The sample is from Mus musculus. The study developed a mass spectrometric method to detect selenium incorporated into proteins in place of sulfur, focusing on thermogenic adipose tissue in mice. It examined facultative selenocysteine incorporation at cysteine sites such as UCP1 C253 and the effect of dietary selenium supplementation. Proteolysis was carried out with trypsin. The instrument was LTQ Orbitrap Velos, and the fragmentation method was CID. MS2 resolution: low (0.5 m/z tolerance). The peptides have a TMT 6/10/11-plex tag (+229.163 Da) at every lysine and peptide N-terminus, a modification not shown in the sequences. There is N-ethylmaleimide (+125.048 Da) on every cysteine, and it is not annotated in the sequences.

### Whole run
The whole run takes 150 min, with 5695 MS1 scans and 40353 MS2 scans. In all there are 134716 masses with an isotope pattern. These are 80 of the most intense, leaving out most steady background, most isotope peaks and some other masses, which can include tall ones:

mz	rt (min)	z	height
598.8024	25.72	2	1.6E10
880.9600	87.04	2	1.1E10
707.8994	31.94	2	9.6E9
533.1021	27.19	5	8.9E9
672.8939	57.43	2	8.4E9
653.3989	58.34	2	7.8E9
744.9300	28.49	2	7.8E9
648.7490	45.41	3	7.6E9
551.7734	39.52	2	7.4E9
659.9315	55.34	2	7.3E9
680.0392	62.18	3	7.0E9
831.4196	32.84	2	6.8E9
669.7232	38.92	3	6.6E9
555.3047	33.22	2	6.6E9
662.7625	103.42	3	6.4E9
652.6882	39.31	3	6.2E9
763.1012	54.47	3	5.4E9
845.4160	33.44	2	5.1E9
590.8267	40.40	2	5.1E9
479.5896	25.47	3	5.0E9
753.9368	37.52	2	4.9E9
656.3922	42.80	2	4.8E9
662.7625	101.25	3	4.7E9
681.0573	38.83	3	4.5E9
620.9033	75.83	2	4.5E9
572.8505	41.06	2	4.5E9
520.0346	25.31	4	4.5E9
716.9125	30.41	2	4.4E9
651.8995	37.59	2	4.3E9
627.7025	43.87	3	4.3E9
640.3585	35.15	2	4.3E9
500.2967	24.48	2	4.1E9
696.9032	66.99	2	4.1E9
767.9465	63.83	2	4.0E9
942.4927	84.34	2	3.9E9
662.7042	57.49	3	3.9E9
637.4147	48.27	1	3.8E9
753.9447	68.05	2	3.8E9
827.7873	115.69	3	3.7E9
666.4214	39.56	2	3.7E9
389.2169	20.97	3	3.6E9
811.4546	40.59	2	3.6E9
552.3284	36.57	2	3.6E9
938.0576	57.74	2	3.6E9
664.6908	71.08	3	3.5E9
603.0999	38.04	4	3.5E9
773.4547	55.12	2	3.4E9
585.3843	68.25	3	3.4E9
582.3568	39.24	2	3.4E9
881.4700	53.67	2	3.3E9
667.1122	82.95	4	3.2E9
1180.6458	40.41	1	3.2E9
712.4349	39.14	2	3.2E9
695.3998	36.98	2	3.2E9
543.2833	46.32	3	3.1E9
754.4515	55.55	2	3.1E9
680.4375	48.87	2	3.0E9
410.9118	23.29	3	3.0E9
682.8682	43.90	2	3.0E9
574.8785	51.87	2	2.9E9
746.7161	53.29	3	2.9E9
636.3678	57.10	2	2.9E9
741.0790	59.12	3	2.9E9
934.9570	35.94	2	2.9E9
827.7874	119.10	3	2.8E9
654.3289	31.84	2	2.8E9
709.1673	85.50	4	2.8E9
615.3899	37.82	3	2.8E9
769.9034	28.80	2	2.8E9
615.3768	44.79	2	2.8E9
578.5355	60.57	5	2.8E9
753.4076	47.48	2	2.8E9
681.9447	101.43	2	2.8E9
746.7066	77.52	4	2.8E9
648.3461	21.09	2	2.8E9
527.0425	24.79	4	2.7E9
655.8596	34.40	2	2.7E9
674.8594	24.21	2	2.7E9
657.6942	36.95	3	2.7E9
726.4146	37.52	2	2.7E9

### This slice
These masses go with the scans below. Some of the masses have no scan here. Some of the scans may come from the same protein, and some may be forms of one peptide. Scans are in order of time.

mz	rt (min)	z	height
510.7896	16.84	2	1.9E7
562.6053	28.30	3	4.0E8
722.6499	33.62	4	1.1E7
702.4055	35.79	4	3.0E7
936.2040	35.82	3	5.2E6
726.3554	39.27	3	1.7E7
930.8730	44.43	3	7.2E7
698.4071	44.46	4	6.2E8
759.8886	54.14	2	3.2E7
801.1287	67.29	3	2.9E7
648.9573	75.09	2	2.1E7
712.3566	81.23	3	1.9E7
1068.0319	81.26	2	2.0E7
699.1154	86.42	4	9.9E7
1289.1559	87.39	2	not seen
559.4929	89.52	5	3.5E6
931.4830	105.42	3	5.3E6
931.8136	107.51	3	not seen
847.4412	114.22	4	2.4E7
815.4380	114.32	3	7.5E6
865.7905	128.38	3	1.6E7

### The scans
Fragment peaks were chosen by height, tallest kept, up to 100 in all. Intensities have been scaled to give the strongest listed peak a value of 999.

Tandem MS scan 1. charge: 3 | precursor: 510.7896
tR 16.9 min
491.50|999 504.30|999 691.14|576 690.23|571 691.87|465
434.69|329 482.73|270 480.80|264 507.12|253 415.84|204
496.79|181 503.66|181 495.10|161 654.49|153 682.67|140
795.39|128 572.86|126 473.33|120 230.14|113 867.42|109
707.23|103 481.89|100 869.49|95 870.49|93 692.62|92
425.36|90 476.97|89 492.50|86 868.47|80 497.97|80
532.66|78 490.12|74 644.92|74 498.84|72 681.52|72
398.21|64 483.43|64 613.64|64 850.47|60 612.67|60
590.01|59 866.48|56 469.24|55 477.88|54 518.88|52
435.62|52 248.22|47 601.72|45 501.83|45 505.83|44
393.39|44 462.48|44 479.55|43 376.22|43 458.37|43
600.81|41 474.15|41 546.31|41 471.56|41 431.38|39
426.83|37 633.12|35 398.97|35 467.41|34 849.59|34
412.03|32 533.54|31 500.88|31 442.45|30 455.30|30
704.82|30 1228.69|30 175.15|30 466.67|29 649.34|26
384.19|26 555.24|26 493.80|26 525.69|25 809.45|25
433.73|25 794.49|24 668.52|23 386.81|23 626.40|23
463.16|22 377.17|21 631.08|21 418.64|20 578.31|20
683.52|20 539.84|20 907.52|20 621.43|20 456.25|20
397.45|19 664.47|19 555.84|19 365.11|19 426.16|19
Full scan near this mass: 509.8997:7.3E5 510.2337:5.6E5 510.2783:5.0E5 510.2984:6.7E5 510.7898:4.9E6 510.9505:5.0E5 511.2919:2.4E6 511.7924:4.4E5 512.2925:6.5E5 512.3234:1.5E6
Ion assignments: none
Assignment: unidentified

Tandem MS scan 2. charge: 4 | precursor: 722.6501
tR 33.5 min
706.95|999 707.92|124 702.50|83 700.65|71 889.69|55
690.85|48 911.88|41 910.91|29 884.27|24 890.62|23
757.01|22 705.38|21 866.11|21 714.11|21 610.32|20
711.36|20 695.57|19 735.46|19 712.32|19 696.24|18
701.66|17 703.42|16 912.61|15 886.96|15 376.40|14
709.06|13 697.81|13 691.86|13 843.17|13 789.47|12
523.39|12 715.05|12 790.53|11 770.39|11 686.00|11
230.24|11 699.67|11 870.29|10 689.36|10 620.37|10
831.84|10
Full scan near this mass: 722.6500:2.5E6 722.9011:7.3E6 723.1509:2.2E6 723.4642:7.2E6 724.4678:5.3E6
Ion assignments: none
Assignment: unassigned

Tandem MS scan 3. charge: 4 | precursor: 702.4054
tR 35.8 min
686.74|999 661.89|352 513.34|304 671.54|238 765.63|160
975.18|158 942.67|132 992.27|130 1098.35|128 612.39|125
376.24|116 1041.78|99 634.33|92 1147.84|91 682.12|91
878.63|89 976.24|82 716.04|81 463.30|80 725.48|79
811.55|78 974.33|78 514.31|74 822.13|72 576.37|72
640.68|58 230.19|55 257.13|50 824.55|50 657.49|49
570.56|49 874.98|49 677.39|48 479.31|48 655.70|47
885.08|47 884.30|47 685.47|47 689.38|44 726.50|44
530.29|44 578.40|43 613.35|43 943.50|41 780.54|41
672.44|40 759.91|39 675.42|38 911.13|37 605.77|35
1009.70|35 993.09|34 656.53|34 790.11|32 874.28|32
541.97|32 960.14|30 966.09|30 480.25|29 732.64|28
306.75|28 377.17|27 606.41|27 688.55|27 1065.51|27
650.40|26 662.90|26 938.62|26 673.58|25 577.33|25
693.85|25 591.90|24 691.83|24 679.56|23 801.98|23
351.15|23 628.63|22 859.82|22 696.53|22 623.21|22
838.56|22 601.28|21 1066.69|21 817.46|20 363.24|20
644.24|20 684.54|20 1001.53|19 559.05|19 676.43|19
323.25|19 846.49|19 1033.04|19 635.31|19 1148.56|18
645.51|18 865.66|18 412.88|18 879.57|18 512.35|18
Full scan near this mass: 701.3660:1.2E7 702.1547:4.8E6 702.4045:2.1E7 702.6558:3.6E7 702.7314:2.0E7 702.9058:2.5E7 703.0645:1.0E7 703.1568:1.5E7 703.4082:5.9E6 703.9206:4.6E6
Ion assignments: y1 = 376.24; y1 isotope = 377.17; y2 = 513.34; y2 isotope = 514.31; b4 = 530.29; b5 = 601.28; y3 = 612.39; y3 isotope = 613.35; y4 = 725.48; y4 isotope = 726.50; y5 = 824.55; b14^2+ = 878.63; b15^2+ = 942.67; b16^2+ = 992.27; b17^2+ = 1041.78; b18^2+ = 1098.35; b19^2+ = 1147.84
Assignment: GAGDAM(ox)ENGKPGPVQVVLVHK 98%

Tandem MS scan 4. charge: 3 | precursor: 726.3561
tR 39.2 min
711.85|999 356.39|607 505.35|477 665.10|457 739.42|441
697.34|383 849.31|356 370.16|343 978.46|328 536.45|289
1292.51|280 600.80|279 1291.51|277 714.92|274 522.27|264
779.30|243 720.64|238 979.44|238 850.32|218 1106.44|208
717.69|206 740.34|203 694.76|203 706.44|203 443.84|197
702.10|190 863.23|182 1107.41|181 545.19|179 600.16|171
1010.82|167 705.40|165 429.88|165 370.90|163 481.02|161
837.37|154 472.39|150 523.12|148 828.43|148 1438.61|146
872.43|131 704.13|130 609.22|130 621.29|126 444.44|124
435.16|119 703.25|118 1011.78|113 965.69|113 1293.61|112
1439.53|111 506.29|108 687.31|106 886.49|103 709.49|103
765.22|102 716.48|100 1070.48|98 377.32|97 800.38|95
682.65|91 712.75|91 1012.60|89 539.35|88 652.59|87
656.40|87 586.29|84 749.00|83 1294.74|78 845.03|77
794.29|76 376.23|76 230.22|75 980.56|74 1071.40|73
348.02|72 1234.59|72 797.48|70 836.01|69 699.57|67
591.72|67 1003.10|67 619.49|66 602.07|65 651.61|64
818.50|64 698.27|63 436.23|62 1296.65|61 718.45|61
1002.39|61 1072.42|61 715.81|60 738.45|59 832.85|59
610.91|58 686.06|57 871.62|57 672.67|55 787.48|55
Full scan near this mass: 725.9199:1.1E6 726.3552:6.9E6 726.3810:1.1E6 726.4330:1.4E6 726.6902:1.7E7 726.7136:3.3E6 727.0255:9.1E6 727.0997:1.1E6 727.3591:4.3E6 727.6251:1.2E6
Ion assignments: b4^2+ = 370.16; b1 = 377.32; y3 = 435.16; b5^2+ = 443.84; b6^2+ = 472.39; b2 = 505.35; b2 isotope = 506.29; y4 = 522.27; b7^2+ = 536.45; b8^2+ = 600.80; y5 = 621.29; b9^2+ = 665.10; precursor-H2O^3+ = 720.64; b4 = 739.42; b4 isotope = 740.34; y12-H2O^2+ or b10^2+ = 779.30; y13^2+ = 837.37; y6 = 849.31; y6 isotope = 850.32; b5 = 886.49; y7 = 978.46; y7 isotope = 979.44; y8 = 1106.44; y8 isotope = 1107.41; y9 = 1234.59; y10 = 1291.51; y10 isotope = 1292.51; y11 = 1438.61; y11 isotope = 1439.53
Assignment: FQPHFGQQECVSPYR 99%

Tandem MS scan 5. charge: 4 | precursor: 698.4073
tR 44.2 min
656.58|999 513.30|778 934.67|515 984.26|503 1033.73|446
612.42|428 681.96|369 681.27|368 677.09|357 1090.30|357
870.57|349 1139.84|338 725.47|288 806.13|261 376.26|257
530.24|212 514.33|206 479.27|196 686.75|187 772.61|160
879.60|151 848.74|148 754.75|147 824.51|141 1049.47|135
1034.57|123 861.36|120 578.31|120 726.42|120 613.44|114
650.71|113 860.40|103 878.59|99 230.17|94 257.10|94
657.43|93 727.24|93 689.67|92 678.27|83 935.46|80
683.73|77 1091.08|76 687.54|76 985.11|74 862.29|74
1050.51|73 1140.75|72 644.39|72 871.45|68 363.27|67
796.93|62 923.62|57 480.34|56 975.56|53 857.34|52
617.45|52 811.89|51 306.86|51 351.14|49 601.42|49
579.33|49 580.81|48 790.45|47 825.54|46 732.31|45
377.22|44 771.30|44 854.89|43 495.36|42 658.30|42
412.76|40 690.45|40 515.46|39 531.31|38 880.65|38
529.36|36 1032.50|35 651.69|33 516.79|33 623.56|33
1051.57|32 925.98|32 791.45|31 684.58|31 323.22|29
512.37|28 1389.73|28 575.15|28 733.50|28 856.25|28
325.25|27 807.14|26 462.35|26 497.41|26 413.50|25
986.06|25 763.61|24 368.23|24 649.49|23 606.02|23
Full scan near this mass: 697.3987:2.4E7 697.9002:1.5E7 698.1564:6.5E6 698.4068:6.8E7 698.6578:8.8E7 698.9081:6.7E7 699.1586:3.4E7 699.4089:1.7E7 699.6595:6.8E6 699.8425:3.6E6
Relative to scan 3, the neutral mass is about 15.99 Da lighter. The peaks in common include scan 3's b4, b5, y1, y2, y3, y4 and y5. Moved by the same mass, divided by the ion's charge: that scan's b14^2+ to 870.57, b15^2+ to 934.67, b16^2+ to 984.26, b17^2+ to 1033.73, b18^2+ to 1090.30.
Ion assignments: y2^2+ = 257.10; y4^2+ = 363.27; y1 = 376.26; y1 isotope = 377.22; y5^2+ = 412.76; y2 = 513.30; y2 isotope = 514.33; b4 = 530.24; b4 isotope = 531.31; b5 = 601.42; y3 = 612.42; y3 isotope = 613.44; y4 = 725.47; y4 isotope = 726.42; b6 = 732.31; b6 isotope = 733.50; y17^3+ = 754.75; b12^2+ = 772.61; y5 = 824.51; y5 isotope = 825.54; b7 = 861.36; b7 isotope = 862.29; b14^2+ = 870.57; y6 = 923.62; b15^2+ = 934.67; b16^2+ = 984.26; b9 = 1032.50; b17^2+ = 1033.73; b18^2+ = 1090.30; b19^2+ = 1139.84; b10 = 1389.73
Assignment: GAGDAMENGKPGPVQVVLVHK 99%

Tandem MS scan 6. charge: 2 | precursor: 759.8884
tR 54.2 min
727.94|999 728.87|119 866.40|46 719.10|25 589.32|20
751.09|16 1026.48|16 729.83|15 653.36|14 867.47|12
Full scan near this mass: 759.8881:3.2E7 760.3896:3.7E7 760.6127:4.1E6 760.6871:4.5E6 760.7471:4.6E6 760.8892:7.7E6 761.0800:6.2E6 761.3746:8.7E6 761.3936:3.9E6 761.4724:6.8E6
Ion assignments: y5-NH3 = 589.32; b3 = 653.36; y7 = 866.40; y7 isotope = 867.47; b6 = 1026.48
Assignment: FM(ox)EPYIFGNR 60%

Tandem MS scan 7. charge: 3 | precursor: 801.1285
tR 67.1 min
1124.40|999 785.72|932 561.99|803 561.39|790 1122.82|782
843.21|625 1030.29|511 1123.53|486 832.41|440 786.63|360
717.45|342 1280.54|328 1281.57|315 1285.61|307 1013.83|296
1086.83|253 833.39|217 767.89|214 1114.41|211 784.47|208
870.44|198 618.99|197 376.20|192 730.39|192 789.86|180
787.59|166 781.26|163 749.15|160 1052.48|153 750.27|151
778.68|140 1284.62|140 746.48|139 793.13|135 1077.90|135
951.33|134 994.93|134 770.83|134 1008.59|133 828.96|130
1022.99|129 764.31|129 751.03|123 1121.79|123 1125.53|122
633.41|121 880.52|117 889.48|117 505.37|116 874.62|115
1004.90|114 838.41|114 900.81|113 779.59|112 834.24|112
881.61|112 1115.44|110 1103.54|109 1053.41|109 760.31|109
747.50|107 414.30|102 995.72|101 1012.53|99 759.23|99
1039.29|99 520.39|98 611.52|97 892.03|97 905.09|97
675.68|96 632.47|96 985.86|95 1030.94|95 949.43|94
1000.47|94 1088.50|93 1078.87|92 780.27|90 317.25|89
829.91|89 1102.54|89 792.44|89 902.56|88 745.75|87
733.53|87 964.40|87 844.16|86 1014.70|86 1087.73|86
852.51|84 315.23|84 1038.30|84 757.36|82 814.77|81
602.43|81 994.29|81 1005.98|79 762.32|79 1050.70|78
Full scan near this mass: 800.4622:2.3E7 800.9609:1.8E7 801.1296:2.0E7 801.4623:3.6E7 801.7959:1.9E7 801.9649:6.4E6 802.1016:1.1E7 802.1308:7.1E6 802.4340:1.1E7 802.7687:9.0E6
Ion assignments: a1 = 315.23; y1 = 376.20; b2 = 414.30; y5^2+ = 561.39; b4 = 602.43; y7^2+ = 675.68; b5 = 717.45; y2 = 733.53; y9^2+ = 785.72; b6 = 832.41; b6 isotope = 833.39; y10^2+ = 843.21; y3 = 880.52; b7 = 889.48; y11^2+ = 900.81; y12^2+ = 951.33; y4 = 1008.59; b14^2+ = 1013.83; y14^2+ = 1030.29; b8 = 1052.48; b8 isotope = 1053.41; y5 = 1121.79; b10 = 1280.54; b10 isotope = 1281.57
Assignment: LASTDDGYIDLQFKK 99%

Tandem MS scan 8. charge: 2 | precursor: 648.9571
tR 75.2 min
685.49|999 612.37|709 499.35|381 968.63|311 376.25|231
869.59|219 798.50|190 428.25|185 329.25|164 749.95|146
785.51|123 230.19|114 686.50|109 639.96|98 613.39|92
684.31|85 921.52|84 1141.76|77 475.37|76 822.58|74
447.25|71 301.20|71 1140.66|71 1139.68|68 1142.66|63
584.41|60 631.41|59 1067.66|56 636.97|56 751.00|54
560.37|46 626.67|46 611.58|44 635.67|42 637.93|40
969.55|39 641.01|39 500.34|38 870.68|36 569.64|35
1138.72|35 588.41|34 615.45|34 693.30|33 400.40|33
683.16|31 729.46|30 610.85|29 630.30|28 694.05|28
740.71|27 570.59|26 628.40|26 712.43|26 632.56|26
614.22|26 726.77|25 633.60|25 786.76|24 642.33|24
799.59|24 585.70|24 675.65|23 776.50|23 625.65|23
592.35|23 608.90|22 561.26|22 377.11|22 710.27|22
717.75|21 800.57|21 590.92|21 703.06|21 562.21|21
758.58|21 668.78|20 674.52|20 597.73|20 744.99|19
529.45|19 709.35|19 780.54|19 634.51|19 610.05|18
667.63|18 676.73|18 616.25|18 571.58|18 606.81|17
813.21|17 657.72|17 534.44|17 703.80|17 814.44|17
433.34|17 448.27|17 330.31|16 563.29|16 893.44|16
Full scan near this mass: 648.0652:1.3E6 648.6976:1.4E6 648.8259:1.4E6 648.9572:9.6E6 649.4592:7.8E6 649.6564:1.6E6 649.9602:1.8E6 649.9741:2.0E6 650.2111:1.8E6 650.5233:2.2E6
Ion assignments: a1 = 301.20; b1 = 329.25; y1 = 376.25; y1 isotope = 377.11; b2 = 428.25; y2 = 475.37; b3 = 499.35; b3 isotope = 500.34; a4 = 584.41; y3 = 588.41; b4 = 612.37; b4 isotope = 613.39; precursor-H2O^2+ = 639.96; y4 = 685.49; y4 isotope = 686.50; y5 = 798.50; y5 isotope = 799.59; b6 = 822.58; y6 = 869.59; y6 isotope = 870.68; b7 = 921.52; y7 = 968.63; y7 isotope = 969.55
Assignment: VVALPLVK 99%

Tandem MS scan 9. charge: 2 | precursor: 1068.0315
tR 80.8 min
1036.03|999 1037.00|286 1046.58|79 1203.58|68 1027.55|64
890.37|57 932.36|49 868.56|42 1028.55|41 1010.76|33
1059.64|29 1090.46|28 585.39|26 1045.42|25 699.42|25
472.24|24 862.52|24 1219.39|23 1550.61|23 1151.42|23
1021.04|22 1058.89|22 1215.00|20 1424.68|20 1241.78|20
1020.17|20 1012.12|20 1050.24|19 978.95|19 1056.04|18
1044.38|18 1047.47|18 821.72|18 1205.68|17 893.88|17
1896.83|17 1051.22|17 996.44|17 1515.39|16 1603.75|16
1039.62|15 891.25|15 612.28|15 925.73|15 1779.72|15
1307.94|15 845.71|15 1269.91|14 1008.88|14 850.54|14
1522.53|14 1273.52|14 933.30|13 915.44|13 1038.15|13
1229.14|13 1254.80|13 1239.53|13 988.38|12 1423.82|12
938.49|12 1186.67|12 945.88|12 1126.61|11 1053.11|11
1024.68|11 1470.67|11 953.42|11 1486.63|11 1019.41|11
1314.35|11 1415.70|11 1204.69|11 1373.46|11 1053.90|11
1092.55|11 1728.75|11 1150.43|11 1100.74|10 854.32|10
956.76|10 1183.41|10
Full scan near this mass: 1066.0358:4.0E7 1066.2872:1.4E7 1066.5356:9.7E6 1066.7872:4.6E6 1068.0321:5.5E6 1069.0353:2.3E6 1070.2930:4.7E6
Ion assignments: b2 = 472.24; b3 = 585.39; b4 = 699.42; b5 = 862.52; y9 = 932.36; y9 isotope = 933.30; y10-H2O = 1027.55; y10-H2O isotope = 1028.55; y10 = 1045.42; precursor-H2O^2+ = 1058.89; b6 = 1090.46; b7 = 1203.58; b7 isotope = 1204.69; y13 = 1550.61
Assignment: LELNYCIPM(ox)GVQGGDR 90%

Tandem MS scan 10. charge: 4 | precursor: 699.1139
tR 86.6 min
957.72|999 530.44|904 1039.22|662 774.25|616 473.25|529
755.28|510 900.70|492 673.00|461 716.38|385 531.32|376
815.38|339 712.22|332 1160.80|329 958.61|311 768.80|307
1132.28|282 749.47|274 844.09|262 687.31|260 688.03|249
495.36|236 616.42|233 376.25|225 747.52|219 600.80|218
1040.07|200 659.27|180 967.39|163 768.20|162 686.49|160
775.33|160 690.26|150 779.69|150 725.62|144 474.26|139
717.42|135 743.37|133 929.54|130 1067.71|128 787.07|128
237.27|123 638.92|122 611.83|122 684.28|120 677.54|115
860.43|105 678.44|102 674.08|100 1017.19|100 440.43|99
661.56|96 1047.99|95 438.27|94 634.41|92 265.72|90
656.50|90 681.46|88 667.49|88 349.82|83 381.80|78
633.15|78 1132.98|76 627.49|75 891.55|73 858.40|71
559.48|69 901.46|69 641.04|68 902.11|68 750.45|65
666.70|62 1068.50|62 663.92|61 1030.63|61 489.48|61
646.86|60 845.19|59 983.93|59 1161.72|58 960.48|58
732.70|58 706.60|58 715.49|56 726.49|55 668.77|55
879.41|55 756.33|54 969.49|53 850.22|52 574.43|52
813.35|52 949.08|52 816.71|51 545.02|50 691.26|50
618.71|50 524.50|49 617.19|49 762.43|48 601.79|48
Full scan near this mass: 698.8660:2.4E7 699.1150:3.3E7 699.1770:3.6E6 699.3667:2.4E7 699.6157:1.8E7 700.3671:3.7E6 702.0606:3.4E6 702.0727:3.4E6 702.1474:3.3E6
Ion assignments: y2^2+ = 237.27; y3^2+ = 265.72; y1 = 376.25; b4^2+ = 381.80; b5^2+ = 438.27; y6^2+ or a2 = 440.43; y2 = 473.25; y2 isotope = 474.26; b6^2+ = 495.36; y3 = 530.44; y3 isotope = 531.32; b9^2+ = 616.42; y4 = 659.27; b10^2+ = 673.00; y5 = 716.38; y5 isotope = 717.42; b4 = 762.43; b11^2+ = 787.07; b12^2+ = 844.09; y6 = 879.41; b13^2+ = 900.70; b14^2+ = 957.72; b15^2+ = 1039.22; b16^2+ = 1067.71; b17^2+ = 1132.28; b18^2+ = 1160.80
Assignment: THFFLNAGNLCNLNYGEGPK as its M+1 isotope 95%

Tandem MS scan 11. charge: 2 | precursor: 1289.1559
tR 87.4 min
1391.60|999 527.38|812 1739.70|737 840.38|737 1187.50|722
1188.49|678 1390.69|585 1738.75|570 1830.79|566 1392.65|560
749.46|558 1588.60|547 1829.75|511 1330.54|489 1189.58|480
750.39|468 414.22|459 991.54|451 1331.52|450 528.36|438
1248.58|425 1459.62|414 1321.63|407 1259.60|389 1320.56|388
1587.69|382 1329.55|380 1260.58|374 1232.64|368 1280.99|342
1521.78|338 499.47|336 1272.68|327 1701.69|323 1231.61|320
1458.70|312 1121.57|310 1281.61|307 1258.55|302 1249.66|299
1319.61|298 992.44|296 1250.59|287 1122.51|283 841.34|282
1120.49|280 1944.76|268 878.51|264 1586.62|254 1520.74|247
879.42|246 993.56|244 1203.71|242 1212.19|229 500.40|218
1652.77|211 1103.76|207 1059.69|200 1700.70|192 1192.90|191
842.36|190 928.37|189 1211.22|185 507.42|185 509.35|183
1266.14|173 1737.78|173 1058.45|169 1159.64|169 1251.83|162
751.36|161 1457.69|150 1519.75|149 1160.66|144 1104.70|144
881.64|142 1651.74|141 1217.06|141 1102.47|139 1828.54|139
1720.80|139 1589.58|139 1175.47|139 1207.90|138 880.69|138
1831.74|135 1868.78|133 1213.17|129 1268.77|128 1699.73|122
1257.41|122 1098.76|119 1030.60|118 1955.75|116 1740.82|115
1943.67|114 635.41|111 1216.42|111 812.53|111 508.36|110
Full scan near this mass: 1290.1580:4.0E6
Ion assignments: b2 = 414.22; y2 = 507.42; b3-H2O = 509.35; b3 = 527.38; y3 = 635.41; y4 = 749.46; a6 = 812.53; b6 = 840.38; b6 isotope = 841.34; y5 = 878.51; y6 = 991.54; y6 isotope = 992.44; a8 = 1030.60; b8 = 1058.45; y7-H2O = 1102.47; y7 = 1120.49; b9 = 1187.50; b9 isotope = 1188.49; y8 = 1248.58; y8 isotope = 1249.66; b10 = 1258.55; y9 = 1319.61; b11 = 1329.55; y10 = 1390.69; b12 = 1457.69; y11 = 1519.75; b13 = 1586.62; b14 = 1699.73; y13-NH3 = 1720.80; y13 = 1737.78
Assignment: PSLPSESMEAAQELENQMK 99%

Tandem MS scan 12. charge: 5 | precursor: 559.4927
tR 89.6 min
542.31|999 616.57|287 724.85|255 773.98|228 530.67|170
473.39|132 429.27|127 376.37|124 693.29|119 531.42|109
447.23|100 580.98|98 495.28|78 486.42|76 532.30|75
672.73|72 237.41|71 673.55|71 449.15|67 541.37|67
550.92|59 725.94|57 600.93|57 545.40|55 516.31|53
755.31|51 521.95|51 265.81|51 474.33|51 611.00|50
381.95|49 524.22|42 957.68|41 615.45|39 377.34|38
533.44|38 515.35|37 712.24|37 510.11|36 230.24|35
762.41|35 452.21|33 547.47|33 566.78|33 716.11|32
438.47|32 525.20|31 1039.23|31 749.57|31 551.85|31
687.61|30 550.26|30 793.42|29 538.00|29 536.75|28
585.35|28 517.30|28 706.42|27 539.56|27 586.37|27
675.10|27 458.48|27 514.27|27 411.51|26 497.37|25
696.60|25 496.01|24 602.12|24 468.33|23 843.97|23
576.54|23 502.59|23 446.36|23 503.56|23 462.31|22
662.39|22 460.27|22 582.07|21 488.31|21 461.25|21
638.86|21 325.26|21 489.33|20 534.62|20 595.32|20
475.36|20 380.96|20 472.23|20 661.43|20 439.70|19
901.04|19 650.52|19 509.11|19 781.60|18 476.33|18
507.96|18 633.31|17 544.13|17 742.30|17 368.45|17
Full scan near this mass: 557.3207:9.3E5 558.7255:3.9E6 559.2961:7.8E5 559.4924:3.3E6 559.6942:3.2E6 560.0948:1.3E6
Ion assignments: y1 = 376.37; y1 isotope = 377.34; b5-H2O^2+ = 429.27; b2 = 468.33; y2 = 473.39; y2 isotope = 474.33; y3 or b7^2+ = 530.67; b3 = 615.45; b9^2+ = 616.57; y10^2+ = 724.85; b4 = 762.41
Assignment: THFFLNAGNLCNLNYGEGPK as its M+1 isotope 90%

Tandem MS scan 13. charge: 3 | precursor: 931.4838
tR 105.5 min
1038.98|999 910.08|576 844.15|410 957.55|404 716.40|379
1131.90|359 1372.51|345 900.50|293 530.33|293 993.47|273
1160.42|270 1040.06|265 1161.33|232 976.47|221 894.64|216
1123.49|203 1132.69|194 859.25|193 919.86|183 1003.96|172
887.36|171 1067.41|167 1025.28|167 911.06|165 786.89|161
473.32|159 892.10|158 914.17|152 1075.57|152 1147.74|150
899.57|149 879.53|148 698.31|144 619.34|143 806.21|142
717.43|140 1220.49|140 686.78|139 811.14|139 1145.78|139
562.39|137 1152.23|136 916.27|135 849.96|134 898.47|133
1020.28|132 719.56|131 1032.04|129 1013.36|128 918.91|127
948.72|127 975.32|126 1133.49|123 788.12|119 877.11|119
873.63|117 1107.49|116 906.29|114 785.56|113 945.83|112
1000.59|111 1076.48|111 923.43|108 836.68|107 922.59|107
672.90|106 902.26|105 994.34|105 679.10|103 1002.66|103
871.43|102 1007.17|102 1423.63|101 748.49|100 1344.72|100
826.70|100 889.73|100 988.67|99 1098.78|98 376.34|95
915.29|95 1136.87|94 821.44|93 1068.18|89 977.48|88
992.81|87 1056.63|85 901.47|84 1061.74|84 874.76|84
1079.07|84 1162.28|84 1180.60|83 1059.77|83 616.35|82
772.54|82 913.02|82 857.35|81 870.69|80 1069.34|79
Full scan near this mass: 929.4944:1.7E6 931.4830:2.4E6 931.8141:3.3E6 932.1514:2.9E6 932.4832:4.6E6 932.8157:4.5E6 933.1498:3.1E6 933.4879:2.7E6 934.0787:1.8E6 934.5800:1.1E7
Ion assignments: y1 = 376.34; y2 = 473.32; y3 = 530.33; b9^2+ = 616.35; b10^2+ = 672.90; y5 = 716.40; y5 isotope = 717.43; b11^2+ = 786.89; b12^2+ = 844.15; y6 = 879.53; b13^2+ = 900.50; b14^2+ = 957.55; y7 = 993.47; y7 isotope = 994.34; b15^2+ = 1038.98; b17^2+ = 1131.90; y9 = 1220.49; b10 = 1344.72
Assignment: THFFLNAGNLCNLNYGEGPK 99%

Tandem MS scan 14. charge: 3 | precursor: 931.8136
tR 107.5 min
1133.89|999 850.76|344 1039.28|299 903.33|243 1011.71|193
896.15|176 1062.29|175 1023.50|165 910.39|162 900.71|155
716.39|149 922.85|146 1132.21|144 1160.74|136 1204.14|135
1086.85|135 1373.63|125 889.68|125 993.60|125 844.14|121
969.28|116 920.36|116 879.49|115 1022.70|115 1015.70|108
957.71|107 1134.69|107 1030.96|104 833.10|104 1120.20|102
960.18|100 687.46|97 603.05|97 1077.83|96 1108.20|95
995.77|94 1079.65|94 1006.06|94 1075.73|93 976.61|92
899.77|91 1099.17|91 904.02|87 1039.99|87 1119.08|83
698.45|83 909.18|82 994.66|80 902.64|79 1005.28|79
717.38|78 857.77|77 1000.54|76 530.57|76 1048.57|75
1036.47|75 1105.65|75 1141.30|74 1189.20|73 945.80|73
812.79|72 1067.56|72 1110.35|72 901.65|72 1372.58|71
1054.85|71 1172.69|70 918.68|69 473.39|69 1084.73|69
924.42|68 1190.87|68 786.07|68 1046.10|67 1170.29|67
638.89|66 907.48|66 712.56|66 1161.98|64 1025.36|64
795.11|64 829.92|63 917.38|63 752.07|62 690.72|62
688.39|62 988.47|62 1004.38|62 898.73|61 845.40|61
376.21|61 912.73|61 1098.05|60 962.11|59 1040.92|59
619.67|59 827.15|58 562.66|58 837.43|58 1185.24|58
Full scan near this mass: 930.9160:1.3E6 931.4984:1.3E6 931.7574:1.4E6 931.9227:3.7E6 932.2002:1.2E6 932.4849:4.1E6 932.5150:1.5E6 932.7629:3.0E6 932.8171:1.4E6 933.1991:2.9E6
Ion assignments: y1 = 376.21; y2 = 473.39; y5-H2O = 698.45; y5 = 716.39; y5 isotope = 717.38; y6 = 879.49; y14^2+ = 902.64; y15^2+ = 960.18; y7 = 993.60; y7 isotope = 994.66; b15^2+ = 1039.99
Assignment: THFFLN(deam)AGNLCNLNYGEGPK 30% or THFFLNAGNLCNLNYGEGPK as its M+1 isotope 20% or THFFLNAGNLCN(deam)LNYGEGPK 20% or THFFLNAGN(deam)LCNLNYGEGPK 20%

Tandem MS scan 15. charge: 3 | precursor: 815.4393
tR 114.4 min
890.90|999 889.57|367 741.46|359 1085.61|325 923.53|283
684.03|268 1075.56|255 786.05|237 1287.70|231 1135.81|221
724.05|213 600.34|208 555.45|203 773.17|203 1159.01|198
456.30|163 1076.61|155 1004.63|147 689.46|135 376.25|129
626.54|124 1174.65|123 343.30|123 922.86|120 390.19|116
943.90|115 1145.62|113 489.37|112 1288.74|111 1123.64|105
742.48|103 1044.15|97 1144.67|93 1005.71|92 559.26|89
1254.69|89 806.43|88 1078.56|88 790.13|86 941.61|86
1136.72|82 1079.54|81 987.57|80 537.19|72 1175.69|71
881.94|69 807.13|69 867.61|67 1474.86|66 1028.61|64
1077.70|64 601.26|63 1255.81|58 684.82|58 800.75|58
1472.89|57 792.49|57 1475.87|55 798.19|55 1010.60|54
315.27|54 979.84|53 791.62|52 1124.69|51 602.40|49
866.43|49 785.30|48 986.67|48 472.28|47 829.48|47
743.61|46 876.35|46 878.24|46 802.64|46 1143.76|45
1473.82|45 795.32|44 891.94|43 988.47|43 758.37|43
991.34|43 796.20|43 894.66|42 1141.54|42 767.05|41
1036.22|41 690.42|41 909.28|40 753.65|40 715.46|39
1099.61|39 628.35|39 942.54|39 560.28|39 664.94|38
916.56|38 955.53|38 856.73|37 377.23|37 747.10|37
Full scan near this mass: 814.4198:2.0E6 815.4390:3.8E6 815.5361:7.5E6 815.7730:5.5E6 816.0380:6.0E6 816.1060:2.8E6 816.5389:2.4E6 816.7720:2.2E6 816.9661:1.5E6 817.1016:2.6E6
Ion assignments: y8^3+ = 456.30; b2 = 472.28; b3 = 559.26; b3 isotope = 560.28; y4 = 600.34; y4 isotope = 601.26; y8^2+ = 684.03; y5 = 715.46; y9^2+ = 741.46; y10^2+ = 790.13; b6 = 866.43; b12^2+ = 922.86; y13^2+ = 943.90; b13^2+ = 1004.63; b8 = 1078.56; b15^2+ = 1135.81
Assignment: ELSPPLPDKFFDYFDR 99%

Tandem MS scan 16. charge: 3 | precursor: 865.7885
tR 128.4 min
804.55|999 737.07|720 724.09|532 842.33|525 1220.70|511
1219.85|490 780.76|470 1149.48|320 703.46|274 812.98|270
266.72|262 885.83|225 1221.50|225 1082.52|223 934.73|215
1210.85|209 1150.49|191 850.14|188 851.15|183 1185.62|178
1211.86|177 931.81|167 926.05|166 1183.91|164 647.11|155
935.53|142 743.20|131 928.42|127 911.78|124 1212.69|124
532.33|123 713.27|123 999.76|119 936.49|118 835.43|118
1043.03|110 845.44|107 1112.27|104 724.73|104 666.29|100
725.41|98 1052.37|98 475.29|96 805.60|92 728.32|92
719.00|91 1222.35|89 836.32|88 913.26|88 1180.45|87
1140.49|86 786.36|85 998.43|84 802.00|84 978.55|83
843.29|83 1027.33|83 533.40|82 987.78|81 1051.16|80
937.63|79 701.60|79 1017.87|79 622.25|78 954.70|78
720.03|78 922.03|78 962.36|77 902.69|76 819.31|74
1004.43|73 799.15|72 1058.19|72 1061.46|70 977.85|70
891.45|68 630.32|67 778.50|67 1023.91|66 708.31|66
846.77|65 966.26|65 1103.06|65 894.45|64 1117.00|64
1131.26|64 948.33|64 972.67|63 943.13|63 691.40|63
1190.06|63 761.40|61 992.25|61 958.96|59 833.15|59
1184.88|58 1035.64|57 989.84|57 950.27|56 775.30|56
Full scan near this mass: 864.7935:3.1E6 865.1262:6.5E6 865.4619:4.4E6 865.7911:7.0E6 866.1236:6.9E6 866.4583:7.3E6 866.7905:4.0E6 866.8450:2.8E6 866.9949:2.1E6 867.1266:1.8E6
Ion assignments: y2^2+ = 266.72; y2 = 532.33; b4 = 622.25; y3 = 647.11; y9^2+ = 724.09; b5 = 850.14; y5 = 891.45; y13^2+ = 987.78; y6 = 1004.43; b8 = 1149.48; b8 isotope = 1150.49; b16^2+ = 1210.85
Assignment: SGTFCLADTCLLLMDKR 90%

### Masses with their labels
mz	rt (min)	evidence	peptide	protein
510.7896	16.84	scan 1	unknown	-
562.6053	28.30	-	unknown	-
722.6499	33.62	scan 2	unknown	-
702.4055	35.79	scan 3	GAGDAM(ox)ENGKPGPVQVVLVHK	Atl3
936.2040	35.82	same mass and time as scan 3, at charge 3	GAGDAM(ox)ENGKPGPVQVVLVHK	Atl3
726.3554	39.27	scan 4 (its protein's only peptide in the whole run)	FQPHFGQQECVSPYR	Apc (rests on one peptide)
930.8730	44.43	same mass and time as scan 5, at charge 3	GAGDAMENGKPGPVQVVLVHK	Atl3
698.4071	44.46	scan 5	GAGDAMENGKPGPVQVVLVHK	Atl3
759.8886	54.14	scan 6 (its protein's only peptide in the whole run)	FM(ox)EPYIFGNR (uncertain)	Mrps2, if the peptide is right (rests on one peptide)
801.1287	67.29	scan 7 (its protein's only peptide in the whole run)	LASTDDGYIDLQFKK	Tmem230 (rests on one peptide)
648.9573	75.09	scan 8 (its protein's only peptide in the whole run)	VVALPLVK	Plin5 (rests on one peptide)
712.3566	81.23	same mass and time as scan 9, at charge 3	LELNYCIPM(ox)GVQGGDR	Samm50
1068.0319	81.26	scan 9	LELNYCIPM(ox)GVQGGDR	Samm50
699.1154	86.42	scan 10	THFFLNAGNLCNLNYGEGPK as its M+1 isotope	Samm50
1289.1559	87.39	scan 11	PSLPSESMEAAQELENQMK	Tmem120a
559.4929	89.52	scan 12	THFFLNAGNLCNLNYGEGPK as its M+1 isotope	Samm50
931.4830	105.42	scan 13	THFFLNAGNLCNLNYGEGPK	Samm50
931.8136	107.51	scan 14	THFFLN(deam)AGNLCNLNYGEGPK (modification uncertain)	Samm50
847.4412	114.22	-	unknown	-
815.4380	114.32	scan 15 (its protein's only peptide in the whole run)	ELSPPLPDKFFDYFDR	Sgms2 (rests on one peptide)
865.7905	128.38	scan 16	SGTFCLADTCLLLMDKR	Ptpn1

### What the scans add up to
- Scans 9, 10, 12, 13 and 14: 2 peptides of Sorting and assembly machinery component 50 homolog (Samm50, Q8BGH2). These scans cover residues 393-412 and 440-455 of its 469 residues.